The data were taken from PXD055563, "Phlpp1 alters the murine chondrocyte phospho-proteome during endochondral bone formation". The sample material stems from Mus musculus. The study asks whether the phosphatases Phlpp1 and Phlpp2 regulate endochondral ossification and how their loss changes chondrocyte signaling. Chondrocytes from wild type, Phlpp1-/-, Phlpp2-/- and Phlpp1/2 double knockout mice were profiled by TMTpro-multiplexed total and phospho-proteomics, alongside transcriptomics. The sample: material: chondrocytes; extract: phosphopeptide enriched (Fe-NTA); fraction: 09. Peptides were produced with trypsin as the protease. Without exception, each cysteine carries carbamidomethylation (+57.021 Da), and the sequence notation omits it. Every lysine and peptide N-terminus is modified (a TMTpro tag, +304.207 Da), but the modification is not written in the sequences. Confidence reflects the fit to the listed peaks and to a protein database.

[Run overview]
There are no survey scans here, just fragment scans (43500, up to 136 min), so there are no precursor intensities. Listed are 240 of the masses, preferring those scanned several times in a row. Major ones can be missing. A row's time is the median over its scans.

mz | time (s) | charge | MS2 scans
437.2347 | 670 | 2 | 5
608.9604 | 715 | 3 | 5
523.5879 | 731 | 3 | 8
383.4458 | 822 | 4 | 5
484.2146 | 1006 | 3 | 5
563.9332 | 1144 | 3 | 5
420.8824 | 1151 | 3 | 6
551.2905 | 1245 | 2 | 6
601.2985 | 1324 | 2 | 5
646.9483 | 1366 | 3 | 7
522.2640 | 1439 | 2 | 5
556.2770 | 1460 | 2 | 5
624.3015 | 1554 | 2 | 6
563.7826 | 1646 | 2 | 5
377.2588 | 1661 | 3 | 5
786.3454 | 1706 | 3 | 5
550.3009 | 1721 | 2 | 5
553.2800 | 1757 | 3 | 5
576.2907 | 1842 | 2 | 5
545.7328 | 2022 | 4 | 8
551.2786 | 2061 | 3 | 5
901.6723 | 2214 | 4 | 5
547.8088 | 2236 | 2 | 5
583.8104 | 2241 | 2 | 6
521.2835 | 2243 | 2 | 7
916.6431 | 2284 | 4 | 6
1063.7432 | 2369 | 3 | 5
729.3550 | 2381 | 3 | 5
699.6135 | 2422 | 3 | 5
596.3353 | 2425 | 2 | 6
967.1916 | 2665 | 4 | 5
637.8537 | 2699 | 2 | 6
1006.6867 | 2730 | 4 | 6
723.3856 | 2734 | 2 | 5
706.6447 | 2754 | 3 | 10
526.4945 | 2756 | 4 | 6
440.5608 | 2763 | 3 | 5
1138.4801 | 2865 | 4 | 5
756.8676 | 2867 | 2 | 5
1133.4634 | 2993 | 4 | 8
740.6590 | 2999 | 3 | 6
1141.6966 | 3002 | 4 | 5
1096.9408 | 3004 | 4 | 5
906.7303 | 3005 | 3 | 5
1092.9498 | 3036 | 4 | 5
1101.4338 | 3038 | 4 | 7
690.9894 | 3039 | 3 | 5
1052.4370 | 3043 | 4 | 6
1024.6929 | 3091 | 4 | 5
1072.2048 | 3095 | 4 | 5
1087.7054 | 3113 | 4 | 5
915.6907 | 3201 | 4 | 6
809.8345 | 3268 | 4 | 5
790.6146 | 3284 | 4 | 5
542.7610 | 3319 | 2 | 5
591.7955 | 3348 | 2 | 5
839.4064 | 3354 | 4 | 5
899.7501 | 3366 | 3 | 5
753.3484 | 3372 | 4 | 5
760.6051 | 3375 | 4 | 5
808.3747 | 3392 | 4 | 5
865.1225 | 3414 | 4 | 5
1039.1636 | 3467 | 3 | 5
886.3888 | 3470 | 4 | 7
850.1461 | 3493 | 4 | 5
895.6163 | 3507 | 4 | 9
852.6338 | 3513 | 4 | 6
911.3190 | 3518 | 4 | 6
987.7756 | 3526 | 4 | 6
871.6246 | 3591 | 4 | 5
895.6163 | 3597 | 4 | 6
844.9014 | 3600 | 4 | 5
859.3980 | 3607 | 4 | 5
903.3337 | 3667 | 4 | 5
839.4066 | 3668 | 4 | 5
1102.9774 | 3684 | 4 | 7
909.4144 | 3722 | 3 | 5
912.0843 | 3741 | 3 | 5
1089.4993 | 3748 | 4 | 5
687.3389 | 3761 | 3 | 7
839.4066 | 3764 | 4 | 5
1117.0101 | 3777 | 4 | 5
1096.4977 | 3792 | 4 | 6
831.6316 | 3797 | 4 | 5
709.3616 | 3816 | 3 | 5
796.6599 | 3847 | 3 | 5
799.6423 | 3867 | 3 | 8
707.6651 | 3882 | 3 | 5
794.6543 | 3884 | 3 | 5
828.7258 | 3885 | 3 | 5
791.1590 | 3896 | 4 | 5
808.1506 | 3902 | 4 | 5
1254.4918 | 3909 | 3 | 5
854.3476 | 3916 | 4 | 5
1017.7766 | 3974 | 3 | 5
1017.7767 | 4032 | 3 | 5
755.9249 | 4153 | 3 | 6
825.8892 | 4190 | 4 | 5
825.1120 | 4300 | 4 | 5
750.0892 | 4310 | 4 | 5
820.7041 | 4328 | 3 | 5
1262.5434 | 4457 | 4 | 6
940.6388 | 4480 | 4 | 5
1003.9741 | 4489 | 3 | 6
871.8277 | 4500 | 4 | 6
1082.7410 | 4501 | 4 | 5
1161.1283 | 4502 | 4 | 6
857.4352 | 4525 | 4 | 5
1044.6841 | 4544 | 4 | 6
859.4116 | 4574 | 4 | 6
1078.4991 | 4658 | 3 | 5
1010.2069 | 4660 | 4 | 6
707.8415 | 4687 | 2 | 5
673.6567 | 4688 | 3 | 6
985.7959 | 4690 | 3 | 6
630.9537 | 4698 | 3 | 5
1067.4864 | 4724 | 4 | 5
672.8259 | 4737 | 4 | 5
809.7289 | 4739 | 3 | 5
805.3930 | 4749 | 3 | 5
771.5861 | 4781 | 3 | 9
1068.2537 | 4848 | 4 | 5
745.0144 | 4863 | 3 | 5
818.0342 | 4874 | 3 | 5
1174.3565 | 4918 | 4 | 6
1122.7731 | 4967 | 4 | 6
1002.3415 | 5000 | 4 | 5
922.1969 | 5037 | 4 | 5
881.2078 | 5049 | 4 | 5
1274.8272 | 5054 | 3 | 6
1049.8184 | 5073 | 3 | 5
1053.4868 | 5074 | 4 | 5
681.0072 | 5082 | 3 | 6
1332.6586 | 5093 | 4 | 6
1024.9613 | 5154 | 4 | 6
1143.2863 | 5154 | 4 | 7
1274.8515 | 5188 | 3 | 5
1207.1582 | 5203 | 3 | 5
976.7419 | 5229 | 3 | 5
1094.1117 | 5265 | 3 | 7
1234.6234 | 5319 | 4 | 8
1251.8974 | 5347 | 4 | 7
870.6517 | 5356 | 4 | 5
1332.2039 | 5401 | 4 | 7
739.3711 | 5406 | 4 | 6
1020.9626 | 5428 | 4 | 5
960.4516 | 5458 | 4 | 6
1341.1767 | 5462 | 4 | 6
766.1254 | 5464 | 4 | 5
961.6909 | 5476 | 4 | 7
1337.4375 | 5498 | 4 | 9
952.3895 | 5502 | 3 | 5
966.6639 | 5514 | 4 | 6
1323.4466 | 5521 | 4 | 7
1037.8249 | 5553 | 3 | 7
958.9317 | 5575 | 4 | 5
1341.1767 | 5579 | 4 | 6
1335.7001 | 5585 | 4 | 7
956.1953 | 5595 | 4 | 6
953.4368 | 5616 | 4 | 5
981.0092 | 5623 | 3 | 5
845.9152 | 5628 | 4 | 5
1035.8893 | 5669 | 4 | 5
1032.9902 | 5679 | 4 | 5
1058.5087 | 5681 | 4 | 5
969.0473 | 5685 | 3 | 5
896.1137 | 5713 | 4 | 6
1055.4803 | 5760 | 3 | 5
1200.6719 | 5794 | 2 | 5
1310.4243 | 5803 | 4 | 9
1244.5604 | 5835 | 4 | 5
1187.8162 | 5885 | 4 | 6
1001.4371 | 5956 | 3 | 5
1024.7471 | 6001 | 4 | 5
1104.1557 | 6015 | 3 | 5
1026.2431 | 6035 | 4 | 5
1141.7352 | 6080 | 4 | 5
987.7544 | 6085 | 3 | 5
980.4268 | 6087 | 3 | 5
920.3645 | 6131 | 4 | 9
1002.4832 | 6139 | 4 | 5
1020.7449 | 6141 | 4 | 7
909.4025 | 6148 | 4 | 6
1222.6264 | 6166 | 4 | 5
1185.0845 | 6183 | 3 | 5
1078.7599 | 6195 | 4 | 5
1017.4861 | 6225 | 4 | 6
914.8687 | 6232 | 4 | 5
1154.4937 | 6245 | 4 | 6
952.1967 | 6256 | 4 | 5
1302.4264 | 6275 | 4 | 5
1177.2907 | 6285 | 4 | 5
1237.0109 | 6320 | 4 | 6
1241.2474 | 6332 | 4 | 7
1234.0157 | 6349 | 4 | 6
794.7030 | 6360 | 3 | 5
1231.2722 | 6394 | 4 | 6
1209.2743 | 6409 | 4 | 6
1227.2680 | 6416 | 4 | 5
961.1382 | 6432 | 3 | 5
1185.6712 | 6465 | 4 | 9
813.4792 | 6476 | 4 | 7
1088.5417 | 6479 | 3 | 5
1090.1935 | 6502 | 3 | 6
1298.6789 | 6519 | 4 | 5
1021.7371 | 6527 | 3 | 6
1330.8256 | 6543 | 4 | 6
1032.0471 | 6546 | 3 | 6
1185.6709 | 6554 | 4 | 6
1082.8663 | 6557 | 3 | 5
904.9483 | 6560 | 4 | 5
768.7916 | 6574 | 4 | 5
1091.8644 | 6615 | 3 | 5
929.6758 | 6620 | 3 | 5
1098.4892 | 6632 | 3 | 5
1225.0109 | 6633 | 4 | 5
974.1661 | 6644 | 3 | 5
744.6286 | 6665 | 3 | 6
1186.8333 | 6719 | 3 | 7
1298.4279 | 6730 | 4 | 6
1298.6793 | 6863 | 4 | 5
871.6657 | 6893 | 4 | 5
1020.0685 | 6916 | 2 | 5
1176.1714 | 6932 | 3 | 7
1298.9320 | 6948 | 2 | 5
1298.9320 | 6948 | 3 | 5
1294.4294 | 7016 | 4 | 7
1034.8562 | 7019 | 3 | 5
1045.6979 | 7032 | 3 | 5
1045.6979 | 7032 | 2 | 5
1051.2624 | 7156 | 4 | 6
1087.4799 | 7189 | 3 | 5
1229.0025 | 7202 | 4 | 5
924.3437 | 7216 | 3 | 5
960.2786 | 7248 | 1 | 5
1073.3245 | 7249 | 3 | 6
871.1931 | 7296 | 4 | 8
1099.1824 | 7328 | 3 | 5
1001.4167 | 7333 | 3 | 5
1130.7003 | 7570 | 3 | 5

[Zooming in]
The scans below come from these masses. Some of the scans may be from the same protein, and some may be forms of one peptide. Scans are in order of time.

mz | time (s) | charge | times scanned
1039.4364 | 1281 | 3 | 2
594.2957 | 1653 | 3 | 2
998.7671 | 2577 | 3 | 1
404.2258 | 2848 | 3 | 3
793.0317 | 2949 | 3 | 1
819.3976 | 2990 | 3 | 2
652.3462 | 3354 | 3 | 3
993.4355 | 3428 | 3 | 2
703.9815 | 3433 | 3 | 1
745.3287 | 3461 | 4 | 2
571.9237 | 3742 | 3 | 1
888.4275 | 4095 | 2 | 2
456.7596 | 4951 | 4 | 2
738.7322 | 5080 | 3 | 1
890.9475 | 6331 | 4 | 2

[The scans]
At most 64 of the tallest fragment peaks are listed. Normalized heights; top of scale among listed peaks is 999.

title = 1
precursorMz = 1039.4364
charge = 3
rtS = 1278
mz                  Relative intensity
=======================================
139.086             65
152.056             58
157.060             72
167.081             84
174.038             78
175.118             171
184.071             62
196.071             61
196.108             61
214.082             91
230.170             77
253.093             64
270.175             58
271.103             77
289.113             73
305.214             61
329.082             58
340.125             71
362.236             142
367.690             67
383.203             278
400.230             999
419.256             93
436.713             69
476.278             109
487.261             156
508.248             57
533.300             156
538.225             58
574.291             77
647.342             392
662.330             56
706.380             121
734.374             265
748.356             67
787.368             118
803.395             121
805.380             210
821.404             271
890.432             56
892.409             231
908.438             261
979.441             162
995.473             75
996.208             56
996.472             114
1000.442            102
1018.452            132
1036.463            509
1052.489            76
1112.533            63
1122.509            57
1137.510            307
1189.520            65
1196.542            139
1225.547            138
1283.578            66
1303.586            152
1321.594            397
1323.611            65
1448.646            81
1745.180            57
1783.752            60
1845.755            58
Sequence: GGGGNSSSSGSGSGSGSGS(+79.97)PSTGSSGSSSSPGAR
Confidence in the match: more likely than not, 70%
Not ruled out: GGGGNSSSSGSGSGS(+79.97)GSGSPSTGSSGSSSSPGAR (less likely, 15%); GGGGNSSSSGSGSGSGS(+79.97)GSPSTGSSGSSSSPGAR (less likely, 10%)
The site of the modification is ambiguous.
From: Aspartyl/asparaginyl beta-hydroxylase (Asph, Q8BSY0)
Peak identities (top candidate):
175.118	y1+
271.103	internal-NSS-H2O
289.113	internal-NSS
305.214	intact tag
362.236	b1+
383.203	y4-NH3+
400.230	y4+
419.256	b2+
476.278	b3+
487.261	y5+
533.300	b4+
574.291	y6+
647.342	b5+
706.380	a6+
734.374	b6+
748.356	y8+
787.368	y9-H2O+
803.395	b7-H2O+
805.380	y9+
821.404	b7+
890.432	b8-H2O+
892.409	y10+
908.438	b8+
979.441	y11+
995.473	b9+
1018.452	y12-H2O+
1036.463	y12+
1052.489	b10+
1137.510	y13+
1196.542	b12+
1283.578	b13+
1303.586	y15-H2O+
1321.594	y15+

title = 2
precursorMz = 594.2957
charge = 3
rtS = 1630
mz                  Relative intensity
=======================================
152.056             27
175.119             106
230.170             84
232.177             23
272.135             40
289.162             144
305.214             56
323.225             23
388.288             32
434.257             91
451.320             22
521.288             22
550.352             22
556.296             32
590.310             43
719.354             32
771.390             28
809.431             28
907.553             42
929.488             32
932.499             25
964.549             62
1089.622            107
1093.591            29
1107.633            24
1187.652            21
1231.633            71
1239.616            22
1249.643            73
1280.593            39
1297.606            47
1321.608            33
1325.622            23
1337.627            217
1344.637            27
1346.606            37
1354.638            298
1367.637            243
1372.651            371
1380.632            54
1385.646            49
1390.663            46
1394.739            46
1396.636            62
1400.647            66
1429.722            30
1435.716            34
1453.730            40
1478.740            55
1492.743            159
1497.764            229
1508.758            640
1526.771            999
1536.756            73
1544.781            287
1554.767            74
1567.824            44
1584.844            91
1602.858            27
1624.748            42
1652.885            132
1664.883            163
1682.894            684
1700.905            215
Sequence: ESS(+79.97)ENKENR
Confidence in the match: almost certain, 98%
Not ruled out: none
From: Ubiquitin-associated protein 2 (Ubap2, Q91VX2)
Peak identities:
175.119	y1+
272.135	y2-NH3+
289.162	y2+
305.214	intact tag
434.257	b1+
521.288	b2+
590.310	b3-H3PO4+
719.354	b4-H3PO4+
964.549	y5+
1093.591	y6+
1249.643	y8-H3PO4+
1394.739	b7-H3PO4+

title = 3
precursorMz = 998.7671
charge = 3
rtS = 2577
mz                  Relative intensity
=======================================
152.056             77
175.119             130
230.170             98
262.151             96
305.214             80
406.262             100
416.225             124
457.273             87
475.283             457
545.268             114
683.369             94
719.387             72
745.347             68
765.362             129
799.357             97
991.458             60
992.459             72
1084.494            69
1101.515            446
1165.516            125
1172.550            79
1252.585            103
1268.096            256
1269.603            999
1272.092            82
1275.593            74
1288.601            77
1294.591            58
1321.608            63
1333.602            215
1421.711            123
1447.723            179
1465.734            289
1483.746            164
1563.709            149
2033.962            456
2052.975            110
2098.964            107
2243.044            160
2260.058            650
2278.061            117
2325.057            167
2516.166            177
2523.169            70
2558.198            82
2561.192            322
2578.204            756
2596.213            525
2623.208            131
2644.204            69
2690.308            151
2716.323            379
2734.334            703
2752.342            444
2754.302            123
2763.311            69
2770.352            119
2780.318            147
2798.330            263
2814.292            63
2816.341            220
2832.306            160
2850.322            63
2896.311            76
Sequence: TS(+79.97)PEPQRENAS(+79.97)PAPGTTAEEAM(+15.99)SR
Confidence in the match: highly likely, 90%
Not ruled out: none
From: Large proline-rich protein BAG6 (Bag6, Q9Z1R2)
Peak identities:
175.119	y1+
262.151	y2+
305.214	intact tag
406.262	b1+
416.225	y4-CH4SO+
475.283	b2-H3PO4+
545.268	a2+
745.347	y7-CH4SO+
799.357	b4+
1101.515	y11-CH4SO+
1165.516	y11+
1172.550	y12-CH4SO+
1269.603	y13-CH4SO+
1333.602	y13+
1563.709	b11-H3PO4+

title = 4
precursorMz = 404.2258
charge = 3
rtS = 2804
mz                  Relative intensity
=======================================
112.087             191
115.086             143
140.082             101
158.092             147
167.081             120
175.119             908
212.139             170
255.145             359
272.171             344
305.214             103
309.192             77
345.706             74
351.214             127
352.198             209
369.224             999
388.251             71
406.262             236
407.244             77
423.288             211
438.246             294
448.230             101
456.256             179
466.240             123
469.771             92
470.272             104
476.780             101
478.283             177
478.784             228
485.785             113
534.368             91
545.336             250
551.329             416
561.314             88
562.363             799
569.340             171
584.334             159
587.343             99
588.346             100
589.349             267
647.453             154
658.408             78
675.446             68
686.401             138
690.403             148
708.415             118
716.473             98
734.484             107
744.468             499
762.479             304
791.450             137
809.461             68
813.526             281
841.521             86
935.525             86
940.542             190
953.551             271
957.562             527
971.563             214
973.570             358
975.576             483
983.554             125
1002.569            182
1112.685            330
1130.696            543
Sequence: TRLS(+79.97)PPR
Confidence in the match: almost certain, 99%
Not ruled out: none
From: RNA-binding protein 14 (Rbm14, Q8C2Q3)
Peak identities:
112.087	imm. R-NH3
158.092	y1-NH3+
175.119	y1+
255.145	y2-NH3+
272.171	y2+
305.214	intact tag
351.214	y3-H2O+
352.198	y3-NH3+
369.224	y3+
406.262	b1+
438.246	y4-H3PO4+
534.368	a2+
545.336	b2-NH3+
551.329	y5-H3PO4+
562.363	b2+
647.453	a3+
675.446	b3+
744.468	b4-H3PO4+
841.521	b5-H3PO4+

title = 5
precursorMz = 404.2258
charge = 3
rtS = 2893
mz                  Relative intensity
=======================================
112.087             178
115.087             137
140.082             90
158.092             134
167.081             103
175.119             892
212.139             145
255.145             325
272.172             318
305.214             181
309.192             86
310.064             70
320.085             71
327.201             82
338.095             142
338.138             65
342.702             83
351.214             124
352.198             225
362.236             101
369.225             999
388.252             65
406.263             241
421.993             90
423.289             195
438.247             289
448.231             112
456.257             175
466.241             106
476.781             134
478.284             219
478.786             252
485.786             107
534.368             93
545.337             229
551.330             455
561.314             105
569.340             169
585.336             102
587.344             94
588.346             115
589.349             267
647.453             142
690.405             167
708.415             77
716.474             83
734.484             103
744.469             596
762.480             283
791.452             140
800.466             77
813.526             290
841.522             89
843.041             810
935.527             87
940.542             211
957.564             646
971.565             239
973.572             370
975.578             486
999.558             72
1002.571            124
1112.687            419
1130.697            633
The same precursor as scan 4. The peaks in common include that scan's b1+, y1+, y2+ and y3+.
Sequence: TRLS(+79.97)PPR
Confidence in the match: highly likely, 95%
Not ruled out: none
From: RNA-binding protein 14 (Rbm14, Q8C2Q3)
Peak identities:
112.087	imm. R-NH3
158.092	y1-NH3+
175.119	y1+
255.145	y2-NH3+
272.172	y2+
305.214	intact tag
351.214	y3-H2O+
352.198	y3-NH3+
369.225	y3+
406.263	b1+
438.247	y4-H3PO4+
534.368	a2+
545.337	b2-NH3+
551.330	y5-H3PO4+
647.453	a3+
744.469	b4-H3PO4+
841.522	b5-H3PO4+

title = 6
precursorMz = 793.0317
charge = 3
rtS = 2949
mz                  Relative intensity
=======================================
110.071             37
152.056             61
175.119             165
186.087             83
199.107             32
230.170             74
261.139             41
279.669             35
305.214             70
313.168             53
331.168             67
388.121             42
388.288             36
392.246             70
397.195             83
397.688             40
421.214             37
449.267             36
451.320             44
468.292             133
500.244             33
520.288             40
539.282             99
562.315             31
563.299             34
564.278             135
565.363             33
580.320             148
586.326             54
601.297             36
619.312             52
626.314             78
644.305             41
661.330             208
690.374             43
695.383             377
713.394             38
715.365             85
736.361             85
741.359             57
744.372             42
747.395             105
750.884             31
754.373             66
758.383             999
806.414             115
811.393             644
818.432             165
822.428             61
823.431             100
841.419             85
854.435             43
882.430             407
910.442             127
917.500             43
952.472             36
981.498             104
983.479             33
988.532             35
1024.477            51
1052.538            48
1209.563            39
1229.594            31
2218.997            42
Sequence: SM(+15.99)SQGAVANANST(+79.97)PPPYER
Confidence in the match: highly likely, 95%
Not ruled out: none
From: RNA-binding protein 14 (Rbm14, Q8C2Q3)
Peak identities:
175.119	y1+
186.087	internal-QG
305.214	intact tag
331.168	y5++
392.246	b1+
421.214	y7-H3PO4++
539.282	b2+
562.315	b3-CH4SO+
564.278	y4+
626.314	b3+
644.305	y5-NH3+
661.330	y5+
690.374	b4-CH4SO+
736.361	b4-H2O+
741.359	y6-NH3+
747.395	b5-CH4SO+
754.373	b4+
758.383	y6+
811.393	b5+
818.432	b6-CH4SO+
841.419	y7-H3PO4+
854.435	a6+
882.430	b6+
917.500	b7-CH4SO+
981.498	b7+
988.532	b8-CH4SO+
1052.538	b8+

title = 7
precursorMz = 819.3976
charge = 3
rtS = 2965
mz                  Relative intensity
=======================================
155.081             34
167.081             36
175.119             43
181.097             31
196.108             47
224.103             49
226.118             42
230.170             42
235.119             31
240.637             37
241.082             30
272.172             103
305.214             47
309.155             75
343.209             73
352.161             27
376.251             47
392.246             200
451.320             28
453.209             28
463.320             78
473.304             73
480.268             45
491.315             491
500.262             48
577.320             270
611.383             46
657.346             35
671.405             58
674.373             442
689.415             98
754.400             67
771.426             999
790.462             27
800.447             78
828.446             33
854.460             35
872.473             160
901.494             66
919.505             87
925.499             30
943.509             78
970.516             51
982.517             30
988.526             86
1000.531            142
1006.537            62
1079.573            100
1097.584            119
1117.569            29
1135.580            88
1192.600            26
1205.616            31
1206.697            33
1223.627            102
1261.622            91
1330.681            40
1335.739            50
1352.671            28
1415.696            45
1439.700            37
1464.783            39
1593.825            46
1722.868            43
Sequence: SVPTETSEGS(+79.97)PGATPPPHAPR
Confidence in the match: almost certain, 99%
Not ruled out: none
From: PR domain zinc finger protein 2 (Prdm2, A2A7B5)
Peak identities:
155.081	internal-PG
175.119	y1+
226.118	internal-PGA
235.119	internal-PH
240.637	y4++
272.172	y2+
305.214	intact tag
343.209	y3+
392.246	b1+
463.320	a2+
473.304	b2-H2O+
480.268	y4+
491.315	b2+
500.262	internal-PPPHA
577.320	y5+
657.346	y6-NH3+
671.405	b4-H2O+
674.373	y6+
689.415	b4+
754.400	y7-NH3+
771.426	y7+
800.447	b5-H2O+
854.460	y8-H2O+
872.473	y8+
901.494	b6-H2O+
919.505	b6+
925.499	y9-H2O+
943.509	y9+
982.517	y10-H2O+
988.526	b7-H2O+
1000.531	y10+
1006.537	b7+
1079.573	y11-H2O+
1097.584	y11+
1117.569	b8-H2O+
1135.580	b8+
1192.600	b9+
1223.627	y13-H3PO4+
1261.622	b10-H3PO4+
1352.671	y14-H3PO4+
1415.696	b12-H3PO4+
1439.700	y15-H3PO4+

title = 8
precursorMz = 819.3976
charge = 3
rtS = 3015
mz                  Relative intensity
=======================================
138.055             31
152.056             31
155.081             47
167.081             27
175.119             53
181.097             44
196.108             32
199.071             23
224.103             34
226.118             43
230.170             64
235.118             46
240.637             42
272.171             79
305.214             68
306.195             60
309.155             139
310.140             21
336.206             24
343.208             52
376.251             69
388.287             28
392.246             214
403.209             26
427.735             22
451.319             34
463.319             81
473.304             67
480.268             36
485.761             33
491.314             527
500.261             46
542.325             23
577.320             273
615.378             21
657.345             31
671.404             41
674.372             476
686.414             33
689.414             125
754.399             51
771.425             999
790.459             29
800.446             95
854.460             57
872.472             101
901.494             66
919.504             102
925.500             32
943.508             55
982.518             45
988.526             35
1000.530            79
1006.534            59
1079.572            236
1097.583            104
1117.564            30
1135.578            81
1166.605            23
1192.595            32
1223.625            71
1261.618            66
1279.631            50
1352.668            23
The same precursor as scan 7. Recurring here: that scan's y4++, y5+, y6+, y7+, y8+, y9+, y10+ and y11+.
Sequence: SVPTETSEGS(+79.97)PGATPPPHAPR
Confidence in the match: highly likely, 95%
Not ruled out: none
From: PR domain zinc finger protein 2 (Prdm2, A2A7B5)
Peak identities:
155.081	internal-PG
175.119	y1+
226.118	internal-PGA
235.118	internal-PH
240.637	y4++
272.171	y2+
305.214	intact tag
343.208	y3+
392.246	b1+
403.209	internal-PPHA
427.735	y8-H2O++
463.319	a2+
473.304	b2-H2O+
480.268	y4+
491.314	b2+
500.261	internal-PPPHA
577.320	y5+
657.345	y6-NH3+
671.404	b4-H2O+
674.372	y6+
689.414	b4+
754.399	y7-NH3+
771.425	y7+
800.446	b5-H2O+
854.460	y8-H2O+
872.472	y8+
901.494	b6-H2O+
919.504	b6+
925.500	y9-H2O+
943.508	y9+
982.518	y10-H2O+
988.526	b7-H2O+
1000.530	y10+
1006.534	b7+
1079.572	y11-H2O+
1097.583	y11+
1117.564	b8-H2O+
1135.578	b8+
1166.605	y12-H3PO4+
1192.595	b9+
1223.625	y13-H3PO4+
1261.618	b10-H3PO4+
1352.668	y14-H3PO4+

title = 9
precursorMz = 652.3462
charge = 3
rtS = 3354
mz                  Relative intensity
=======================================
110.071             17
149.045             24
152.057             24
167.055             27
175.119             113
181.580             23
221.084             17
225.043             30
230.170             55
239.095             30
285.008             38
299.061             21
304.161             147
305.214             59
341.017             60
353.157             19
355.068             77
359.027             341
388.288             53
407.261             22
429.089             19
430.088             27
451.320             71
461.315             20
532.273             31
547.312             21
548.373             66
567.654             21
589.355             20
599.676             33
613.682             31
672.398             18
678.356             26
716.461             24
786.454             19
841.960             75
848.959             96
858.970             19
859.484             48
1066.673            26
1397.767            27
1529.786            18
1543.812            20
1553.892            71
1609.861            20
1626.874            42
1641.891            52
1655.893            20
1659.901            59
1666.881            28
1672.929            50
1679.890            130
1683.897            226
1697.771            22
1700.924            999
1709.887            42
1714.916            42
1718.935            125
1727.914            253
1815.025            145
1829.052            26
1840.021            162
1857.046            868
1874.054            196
Sequence: RS(+79.97)FSKEVEER
Confidence in the match: about even, 50%
Not ruled out: RSFS(+79.97)KEVEER (about even, 40%)
The site of the modification is ambiguous.
From: Eukaryotic translation initiation factor 4 gamma 1 (Eif4g1, Q6NZJ6)
Peak identities (top candidate):
175.119	y1+
304.161	y2+
305.214	intact tag
461.315	b1+
532.273	y4+
547.312	y6++
1553.892	b8-H3PO4+

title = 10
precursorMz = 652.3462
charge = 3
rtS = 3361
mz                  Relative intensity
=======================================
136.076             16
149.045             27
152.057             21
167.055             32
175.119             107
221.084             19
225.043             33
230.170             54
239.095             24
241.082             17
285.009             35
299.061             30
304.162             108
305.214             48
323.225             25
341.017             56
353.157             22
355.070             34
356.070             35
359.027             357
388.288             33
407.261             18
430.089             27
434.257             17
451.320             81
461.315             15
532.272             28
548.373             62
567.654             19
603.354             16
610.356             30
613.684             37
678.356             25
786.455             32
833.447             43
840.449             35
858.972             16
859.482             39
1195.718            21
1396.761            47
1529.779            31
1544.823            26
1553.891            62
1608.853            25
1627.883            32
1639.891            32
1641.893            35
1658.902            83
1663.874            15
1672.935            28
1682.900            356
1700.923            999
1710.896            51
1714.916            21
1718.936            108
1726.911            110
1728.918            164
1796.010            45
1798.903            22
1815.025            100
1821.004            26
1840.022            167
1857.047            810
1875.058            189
Sequence: RS(+79.97)FSKEVEER
Confidence in the match: about even, 45%
Not ruled out: RSFS(+79.97)KEVEER (about even, 40%)
The site of the modification is ambiguous.
From: Eukaryotic translation initiation factor 4 gamma 1 (Eif4g1, Q6NZJ6)
Peak identities (top candidate):
175.119	y1+
304.162	y2+
305.214	intact tag
461.315	b1+
532.272	y4+
1396.761	y9-H3PO4+
1553.891	b8-H3PO4+

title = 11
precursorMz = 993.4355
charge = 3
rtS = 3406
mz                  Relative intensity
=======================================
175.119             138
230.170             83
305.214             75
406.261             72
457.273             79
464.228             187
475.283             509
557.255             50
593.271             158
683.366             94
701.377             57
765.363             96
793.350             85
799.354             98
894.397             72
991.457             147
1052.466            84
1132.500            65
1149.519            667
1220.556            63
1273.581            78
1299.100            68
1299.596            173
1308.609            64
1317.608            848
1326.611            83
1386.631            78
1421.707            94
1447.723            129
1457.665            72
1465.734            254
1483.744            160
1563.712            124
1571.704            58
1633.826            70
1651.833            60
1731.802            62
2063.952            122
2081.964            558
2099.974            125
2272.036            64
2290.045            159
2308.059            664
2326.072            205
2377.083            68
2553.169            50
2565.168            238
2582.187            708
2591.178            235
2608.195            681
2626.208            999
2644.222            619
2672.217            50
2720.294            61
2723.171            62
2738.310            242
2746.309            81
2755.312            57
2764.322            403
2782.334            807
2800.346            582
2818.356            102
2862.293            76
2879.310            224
Relative to scan 3, this peptide measures about 15.99 Da lighter. Shared peaks include that scan's b1+, b4+ and y1+. Moved by the same mass: scan 3's y11+ to 1149.519, y13+ to 1317.608.
Sequence: TS(+79.97)PEPQRENAS(+79.97)PAPGTTAEEAMSR
Confidence in the match: almost certain, 98%
Not ruled out: none
From: Large proline-rich protein BAG6 (Bag6, Q9Z1R2)
Peak identities:
175.119	y1+
305.214	intact tag
406.261	b1+
464.228	y4+
475.283	b2-H3PO4+
557.255	internal-PGTTAE
593.271	y5+
701.377	b4-H3PO4+
793.350	y7+
799.354	b4+
894.397	y8+
1052.466	y10+
1132.500	y11-NH3+
1149.519	y11+
1220.556	y12+
1299.596	y13-H2O+
1317.608	y13+
1386.631	y14-H3PO4+
1457.665	y15-H3PO4+
1563.712	b11-H3PO4+
1571.704	y16-H3PO4+
1731.802	b13-H3PO4+
2081.964	y20-H3PO4+
2308.059	y22-H3PO4+

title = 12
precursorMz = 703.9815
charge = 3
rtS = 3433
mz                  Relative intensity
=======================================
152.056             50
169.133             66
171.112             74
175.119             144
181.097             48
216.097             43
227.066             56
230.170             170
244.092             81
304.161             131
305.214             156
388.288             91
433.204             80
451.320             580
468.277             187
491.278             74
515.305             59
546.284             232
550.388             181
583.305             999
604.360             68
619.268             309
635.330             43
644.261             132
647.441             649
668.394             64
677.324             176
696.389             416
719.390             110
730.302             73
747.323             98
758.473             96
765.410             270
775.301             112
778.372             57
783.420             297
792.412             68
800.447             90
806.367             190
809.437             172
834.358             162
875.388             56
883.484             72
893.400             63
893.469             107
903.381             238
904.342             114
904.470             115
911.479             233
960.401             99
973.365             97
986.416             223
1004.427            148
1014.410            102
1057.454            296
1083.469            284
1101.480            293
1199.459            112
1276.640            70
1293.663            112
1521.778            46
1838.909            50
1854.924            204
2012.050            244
Sequence: YDLSQPTS(+79.97)SQGEEER
Confidence in the match: highly likely, 90%
Not ruled out: YDLSQPT(+79.97)SSQGEEER (less likely, 5%)
The site of the modification is ambiguous.
From: Coiled-coil domain-containing protein 80 (Ccdc80, Q8R2G6)
Peak identities (top candidate):
175.119	y1+
216.097	internal-SQ
304.161	y2+
305.214	intact tag
433.204	y3+
468.277	b1+
583.305	b2+
619.268	y5+
668.394	a3+
696.389	b3+
730.302	y6-NH3+
747.323	y6+
765.410	b4-H2O+
783.420	b4+
834.358	y7+
883.484	a5+
893.469	b5-H2O+
903.381	y8-H3PO4+
911.479	b5+
1004.427	y9-H3PO4+
1101.480	y10-H3PO4+
1199.459	y10+

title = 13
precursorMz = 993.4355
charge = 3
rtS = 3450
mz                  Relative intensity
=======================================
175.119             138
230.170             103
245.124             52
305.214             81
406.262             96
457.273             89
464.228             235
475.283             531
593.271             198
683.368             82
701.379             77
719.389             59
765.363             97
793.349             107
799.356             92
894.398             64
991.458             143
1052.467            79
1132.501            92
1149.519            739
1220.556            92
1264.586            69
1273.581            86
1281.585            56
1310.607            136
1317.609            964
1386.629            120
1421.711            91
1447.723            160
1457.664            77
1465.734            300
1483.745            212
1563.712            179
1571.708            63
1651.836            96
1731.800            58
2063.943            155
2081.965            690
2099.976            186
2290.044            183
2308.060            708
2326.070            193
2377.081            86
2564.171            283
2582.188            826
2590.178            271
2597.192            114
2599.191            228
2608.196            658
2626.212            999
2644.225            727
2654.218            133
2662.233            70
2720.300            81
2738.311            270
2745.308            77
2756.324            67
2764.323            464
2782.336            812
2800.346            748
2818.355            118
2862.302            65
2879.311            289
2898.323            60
The same precursor as scan 11. Recurring here: scan 11's y4+, y5+, y7+, y8+, y10+, y11+, y12+ and y13+.
Sequence: TS(+79.97)PEPQRENAS(+79.97)PAPGTTAEEAMSR
Confidence in the match: almost certain, 99%
Not ruled out: none
From: Large proline-rich protein BAG6 (Bag6, Q9Z1R2)
Peak identities:
175.119	y1+
245.124	y2-NH3+
305.214	intact tag
406.262	b1+
464.228	y4+
475.283	b2-H3PO4+
593.271	y5+
701.379	b4-H3PO4+
793.349	y7+
799.356	b4+
894.398	y8+
1052.467	y10+
1132.501	y11-NH3+
1149.519	y11+
1220.556	y12+
1317.609	y13+
1386.629	y14-H3PO4+
1457.664	y15-H3PO4+
1563.712	b11-H3PO4+
1571.708	y16-H3PO4+
1731.800	b13-H3PO4+
2081.965	y20-H3PO4+
2308.060	y22-H3PO4+

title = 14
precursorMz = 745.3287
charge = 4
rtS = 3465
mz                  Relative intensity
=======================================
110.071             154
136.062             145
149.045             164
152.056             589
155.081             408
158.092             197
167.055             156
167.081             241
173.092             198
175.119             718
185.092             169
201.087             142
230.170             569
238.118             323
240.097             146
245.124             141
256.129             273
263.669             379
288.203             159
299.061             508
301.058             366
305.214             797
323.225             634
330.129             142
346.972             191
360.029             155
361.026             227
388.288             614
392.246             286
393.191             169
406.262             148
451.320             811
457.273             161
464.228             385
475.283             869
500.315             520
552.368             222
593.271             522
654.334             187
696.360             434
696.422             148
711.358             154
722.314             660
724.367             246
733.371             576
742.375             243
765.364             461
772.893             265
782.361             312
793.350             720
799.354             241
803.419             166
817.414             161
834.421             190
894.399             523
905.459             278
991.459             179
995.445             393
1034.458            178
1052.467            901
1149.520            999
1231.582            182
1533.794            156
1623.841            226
The same neutral mass as scan 11, at another charge. Recurring here: scan 11's b4+, y1+, y4+, y5+, y7+, y8+, y10+ and y11+.
Sequence: TS(+79.97)PEPQRENAS(+79.97)PAPGTTAEEAMSR
Confidence in the match: almost certain, 98%
Not ruled out: none
From: Large proline-rich protein BAG6 (Bag6, Q9Z1R2)
Peak identities:
158.092	y1-NH3+
175.119	y1+
238.118	internal-PGT-H2O
245.124	y2-NH3+
256.129	internal-PGT
305.214	intact tag
330.129	internal-AEE
393.191	y3+
406.262	b1+
464.228	y4+
475.283	b2-H3PO4+
593.271	y5+
722.314	y6+
782.361	b11-H3PO4++
793.350	y7+
799.354	b4+
894.399	y8+
995.445	y9+
1034.458	y10-H2O+
1052.467	y10+
1149.520	y11+

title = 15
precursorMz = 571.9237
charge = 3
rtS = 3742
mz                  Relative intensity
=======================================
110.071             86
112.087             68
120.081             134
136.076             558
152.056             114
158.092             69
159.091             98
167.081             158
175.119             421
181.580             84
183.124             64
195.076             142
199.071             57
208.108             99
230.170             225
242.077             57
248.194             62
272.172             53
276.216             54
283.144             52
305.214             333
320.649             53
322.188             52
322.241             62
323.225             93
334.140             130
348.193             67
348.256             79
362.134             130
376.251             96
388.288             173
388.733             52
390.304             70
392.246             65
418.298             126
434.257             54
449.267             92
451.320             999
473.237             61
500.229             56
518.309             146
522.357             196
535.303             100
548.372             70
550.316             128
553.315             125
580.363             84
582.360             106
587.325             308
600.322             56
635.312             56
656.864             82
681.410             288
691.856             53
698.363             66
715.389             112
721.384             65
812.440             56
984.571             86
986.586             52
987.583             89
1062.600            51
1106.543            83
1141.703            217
Sequence: SGTSS(+79.97)PQS(+79.97)PVFR
Confidence in the match: highly likely, 85%
Not ruled out: SGTS(+79.97)SPQS(+79.97)PVFR (less likely, 15%)
The site of the modification is ambiguous.
From: Actin filament-associated protein 1 (Afap1, Q80YS6)
Peak identities (top candidate):
112.087	imm. R-NH3
120.081	imm. F
158.092	y1-NH3+
175.119	y1+
305.214	intact tag
322.188	y2+
392.246	b1+
449.267	b2+
518.309	y4+
550.316	b3+
587.325	y5-H3PO4+
715.389	y6-H3PO4+
812.440	y7-H3PO4+

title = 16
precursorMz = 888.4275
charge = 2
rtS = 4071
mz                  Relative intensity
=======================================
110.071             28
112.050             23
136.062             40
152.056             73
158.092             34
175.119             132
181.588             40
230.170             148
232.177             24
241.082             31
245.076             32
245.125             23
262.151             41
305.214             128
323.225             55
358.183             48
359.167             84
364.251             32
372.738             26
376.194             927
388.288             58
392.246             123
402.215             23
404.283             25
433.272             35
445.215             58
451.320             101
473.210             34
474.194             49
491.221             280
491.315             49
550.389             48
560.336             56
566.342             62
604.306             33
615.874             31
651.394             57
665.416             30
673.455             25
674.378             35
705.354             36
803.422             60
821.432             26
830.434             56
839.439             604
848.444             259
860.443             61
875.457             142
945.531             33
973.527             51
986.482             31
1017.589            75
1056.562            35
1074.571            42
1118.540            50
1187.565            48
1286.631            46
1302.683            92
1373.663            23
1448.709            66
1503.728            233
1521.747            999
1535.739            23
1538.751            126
Sequence: SVSNEGLT(+79.97)LN(+0.98)NSR
Confidence in the match: more likely than not, 80%
Not ruled out: none
From: Calmodulin-regulated spectrin-associated protein 2 (Camsap2, Q8C1B1), if the peptide is right
Peak identities:
158.092	y1-NH3+
175.119	y1+
245.125	y2-NH3+
262.151	y2+
305.214	intact tag
358.183	y3-H2O+
359.167	y3-NH3+
364.251	a1+
376.194	y3+
392.246	b1+
473.210	y4-H2O+
474.194	y4-NH3+
491.221	y4+
491.315	b2+
560.336	b3-H2O+
604.306	y5+
674.378	b4-H2O+
803.422	b5-H2O+
821.432	b5+
839.439	precursor-H3PO4++
860.443	b6-H2O+
973.527	b7-H2O+
986.482	y9-H3PO4+
1074.571	b8-H3PO4+
1187.565	y11-H3PO4+
1286.631	y12-H3PO4+
1302.683	b10-H3PO4+

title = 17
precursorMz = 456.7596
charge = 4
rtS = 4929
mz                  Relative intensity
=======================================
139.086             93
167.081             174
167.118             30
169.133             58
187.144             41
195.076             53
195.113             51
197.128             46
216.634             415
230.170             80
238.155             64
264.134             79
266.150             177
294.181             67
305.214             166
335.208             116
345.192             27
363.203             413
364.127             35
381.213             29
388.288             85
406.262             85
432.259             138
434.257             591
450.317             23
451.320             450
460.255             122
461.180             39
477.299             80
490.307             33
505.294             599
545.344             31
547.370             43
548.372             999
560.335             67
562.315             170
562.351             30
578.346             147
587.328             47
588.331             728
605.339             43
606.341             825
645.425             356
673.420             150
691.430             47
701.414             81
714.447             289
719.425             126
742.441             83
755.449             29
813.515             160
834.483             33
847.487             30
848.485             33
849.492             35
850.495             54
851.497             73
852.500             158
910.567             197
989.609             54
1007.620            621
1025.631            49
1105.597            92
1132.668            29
Sequence: EATLPPVS(+79.97)PPK
Confidence in the match: almost certain, 99%
Not ruled out: none
From: Eukaryotic translation initiation factor 4 gamma 1 (Eif4g1, Q6NZJ6)
Peak identities:
167.118	internal-PP-CO
169.133	internal-PV-CO
195.113	internal-PP
197.128	internal-PV
294.181	internal-PPV
305.214	intact tag
364.127	internal-PVS(+79.97)
406.262	a1+
434.257	b1+
451.320	y1+
461.180	internal-PPVS(+79.97)
477.299	a2+
505.294	b2+
548.372	y2+
578.346	a3+
588.331	b3-H2O+
606.341	b3+
645.425	y3+
691.430	a4+
701.414	b4-H2O+
714.447	y4-H3PO4+
719.425	b4+
813.515	y5-H3PO4+
910.567	y6-H3PO4+
1007.620	y7-H3PO4+
1105.597	y7+

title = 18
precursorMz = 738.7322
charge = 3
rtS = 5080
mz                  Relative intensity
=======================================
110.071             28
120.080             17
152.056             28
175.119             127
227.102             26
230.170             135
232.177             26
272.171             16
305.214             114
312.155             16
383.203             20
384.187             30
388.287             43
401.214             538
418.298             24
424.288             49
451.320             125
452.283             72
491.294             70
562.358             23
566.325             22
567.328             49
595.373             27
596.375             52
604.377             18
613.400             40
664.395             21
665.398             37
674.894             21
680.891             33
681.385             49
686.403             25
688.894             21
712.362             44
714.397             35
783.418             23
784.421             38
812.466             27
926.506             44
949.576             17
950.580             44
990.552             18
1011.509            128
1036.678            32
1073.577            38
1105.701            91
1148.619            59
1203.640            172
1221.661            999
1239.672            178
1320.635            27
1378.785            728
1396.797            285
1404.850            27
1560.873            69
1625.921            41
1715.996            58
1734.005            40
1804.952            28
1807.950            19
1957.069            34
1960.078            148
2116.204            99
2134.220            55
Sequence: WLKS(+79.97)PTTPVDPER
Confidence in the match: highly likely, 90%
Not ruled out: WLKSPTT(+79.97)PVDPER (less likely, 5%)
The site of the modification is ambiguous.
From: Calmodulin-regulated spectrin-associated protein 2 (Camsap2, Q8C1B1)
Peak identities (top candidate):
175.119	y1+
305.214	intact tag
312.155	internal-PVD
383.203	y3-H2O+
384.187	y3-NH3+
401.214	y3+
491.294	b1+
604.377	b2+
712.362	y6+
1011.509	y9+
1036.678	b3+
1105.701	b4-H3PO4+
1404.850	b7-H3PO4+
1625.921	y12-H3PO4+
1715.996	b10-H3PO4+

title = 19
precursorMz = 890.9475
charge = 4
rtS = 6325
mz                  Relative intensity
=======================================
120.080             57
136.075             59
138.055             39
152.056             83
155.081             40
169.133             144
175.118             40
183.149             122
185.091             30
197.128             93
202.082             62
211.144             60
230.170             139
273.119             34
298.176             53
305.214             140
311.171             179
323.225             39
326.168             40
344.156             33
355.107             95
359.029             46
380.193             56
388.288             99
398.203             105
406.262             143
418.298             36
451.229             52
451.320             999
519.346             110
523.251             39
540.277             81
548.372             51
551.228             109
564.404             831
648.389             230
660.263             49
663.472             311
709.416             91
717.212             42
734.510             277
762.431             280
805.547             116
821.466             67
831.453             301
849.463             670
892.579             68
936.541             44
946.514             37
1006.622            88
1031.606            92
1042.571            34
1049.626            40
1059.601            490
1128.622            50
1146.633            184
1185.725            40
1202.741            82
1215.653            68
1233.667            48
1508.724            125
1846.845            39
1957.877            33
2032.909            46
Sequence: TLENSPISSCDTS(+79.97)DAEGPLPVNSAAVLK
Confidence in the match: more likely than not, 75%
Not ruled out: TLENSPISSCDT(+79.97)SDAEGPLPVNSAAVLK (less likely, 20%)
The site of the modification is ambiguous.
From: Actin filament-associated protein 1 (Afap1, Q80YS6)
Peak identities (top candidate):
155.081	internal-GP
169.133	internal-PV-CO
183.149	internal-PI-CO
185.091	internal-SP
197.128	internal-PV
202.082	internal-NS
211.144	internal-PI
273.119	internal-NSA
298.176	internal-SPI
305.214	intact tag
311.171	internal-PVN
344.156	internal-NSAA
398.203	internal-PVNS
406.262	b1+
451.320	y1+
519.346	b2+
540.277	internal-PVNSAA
564.404	y2+
648.389	b3+
660.263	internal-PISSCD
663.472	y3+
734.510	y4+
762.431	b4+
805.547	y5+
821.466	a5+
831.453	b5-H2O+
849.463	b5+
892.579	y6+
946.514	b6+
1006.622	y7+
1031.606	a7+
1042.571	b7-NH3+
1059.601	b7+
1128.622	b8-H2O+
1146.633	b8+
1185.725	y9-NH3+
1202.741	y9+
1215.653	b9-H2O+
1233.667	b9+
1508.724	b11+

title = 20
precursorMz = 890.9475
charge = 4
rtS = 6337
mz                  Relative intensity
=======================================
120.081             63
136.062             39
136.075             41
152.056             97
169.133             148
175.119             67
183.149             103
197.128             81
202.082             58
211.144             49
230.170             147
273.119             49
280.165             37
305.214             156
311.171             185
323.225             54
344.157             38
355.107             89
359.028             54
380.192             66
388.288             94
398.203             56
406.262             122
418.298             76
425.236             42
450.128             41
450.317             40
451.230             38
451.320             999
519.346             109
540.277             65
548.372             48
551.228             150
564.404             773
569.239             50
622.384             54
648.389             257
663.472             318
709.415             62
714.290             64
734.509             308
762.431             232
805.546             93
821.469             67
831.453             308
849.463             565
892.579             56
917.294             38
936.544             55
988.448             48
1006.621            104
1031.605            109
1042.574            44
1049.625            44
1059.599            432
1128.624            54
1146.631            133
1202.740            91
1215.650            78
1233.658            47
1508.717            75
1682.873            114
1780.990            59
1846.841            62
Sequence: TLENSPISSCDTS(+79.97)DAEGPLPVNSAAVLK
Confidence in the match: more likely than not, 70%
Not ruled out: TLENSPISSCDT(+79.97)SDAEGPLPVNSAAVLK (less likely, 30%)
The site of the modification is ambiguous.
From: Actin filament-associated protein 1 (Afap1, Q80YS6)
Peak identities (top candidate):
169.133	internal-PV-CO
183.149	internal-PI-CO
197.128	internal-PV
202.082	internal-NS
211.144	internal-PI
273.119	internal-NSA
305.214	intact tag
311.171	internal-PVN
344.157	internal-NSAA
398.203	internal-PVNS
406.262	b1+
450.128	internal-SSCD
451.320	y1+
519.346	b2+
540.277	internal-PVNSAA
564.404	y2+
648.389	b3+
663.472	y3+
734.509	y4+
762.431	b4+
805.546	y5+
821.469	a5+
831.453	b5-H2O+
849.463	b5+
892.579	y6+
1006.621	y7+
1031.605	a7+
1042.574	b7-NH3+
1059.599	b7+
1128.624	b8-H2O+
1146.631	b8+
1202.740	y9+
1215.650	b9-H2O+
1233.658	b9+
1508.717	b11+

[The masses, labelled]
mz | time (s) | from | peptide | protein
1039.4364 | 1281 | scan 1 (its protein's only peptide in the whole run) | GGGGNSSSSGSGSGSGSGS(+79.97)PSTGSSGSSSSPGAR (site uncertain) | Asph (rests on one peptide)
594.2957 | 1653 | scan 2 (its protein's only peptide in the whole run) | ESS(+79.97)ENKENR | Ubap2 (rests on one peptide)
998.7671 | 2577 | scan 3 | TS(+79.97)PEPQRENAS(+79.97)PAPGTTAEEAM(+15.99)SR | Bag6
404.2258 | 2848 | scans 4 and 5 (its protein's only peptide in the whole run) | TRLS(+79.97)PPR | Rbm14 (rests on one peptide)
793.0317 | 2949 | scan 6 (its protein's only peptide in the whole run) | SM(+15.99)SQGAVANANST(+79.97)PPPYER | Rbm14 (rests on one peptide)
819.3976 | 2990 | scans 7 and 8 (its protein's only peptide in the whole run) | SVPTETSEGS(+79.97)PGATPPPHAPR | Prdm2 (rests on one peptide)
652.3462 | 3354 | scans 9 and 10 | RS(+79.97)FSKEVEER (site uncertain) | Eif4g1
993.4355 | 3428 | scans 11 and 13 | TS(+79.97)PEPQRENAS(+79.97)PAPGTTAEEAMSR | Bag6
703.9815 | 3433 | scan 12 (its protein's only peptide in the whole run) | YDLSQPTS(+79.97)SQGEEER (site uncertain) | Ccdc80 (rests on one peptide)
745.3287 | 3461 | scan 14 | TS(+79.97)PEPQRENAS(+79.97)PAPGTTAEEAMSR | Bag6
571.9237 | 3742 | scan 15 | SGTSS(+79.97)PQS(+79.97)PVFR (site uncertain) | Afap1
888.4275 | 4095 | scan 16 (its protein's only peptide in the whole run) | SVSNEGLT(+79.97)LN(+0.98)NSR (uncertain) | Camsap2, if the peptide is right (rests on one peptide)
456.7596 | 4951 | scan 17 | EATLPPVS(+79.97)PPK | Eif4g1
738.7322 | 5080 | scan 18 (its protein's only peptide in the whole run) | WLKS(+79.97)PTTPVDPER (site uncertain) | Camsap2 (rests on one peptide)
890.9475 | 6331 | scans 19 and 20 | TLENSPISSCDTS(+79.97)DAEGPLPVNSAAVLK (site uncertain) | Afap1

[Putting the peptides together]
- Scans 4, 5 and 6: 2 peptides of RNA-binding protein 14 (Rbm14, Q8C2Q3). These scans cover residues 560-585 of its 669 residues.
- Scans 9, 10 and 17: 2 peptides of Eukaryotic translation initiation factor 4 gamma 1 (Eif4g1, Q6NZJ6). These scans cover residues 1186-1195 and 1224-1234 of its 1600 residues.
- Scans 15, 19 and 20: 2 peptides of Actin filament-associated protein 1 (Afap1, Q80YS6). These scans cover residues 662-673 and 676-703 of its 731 residues.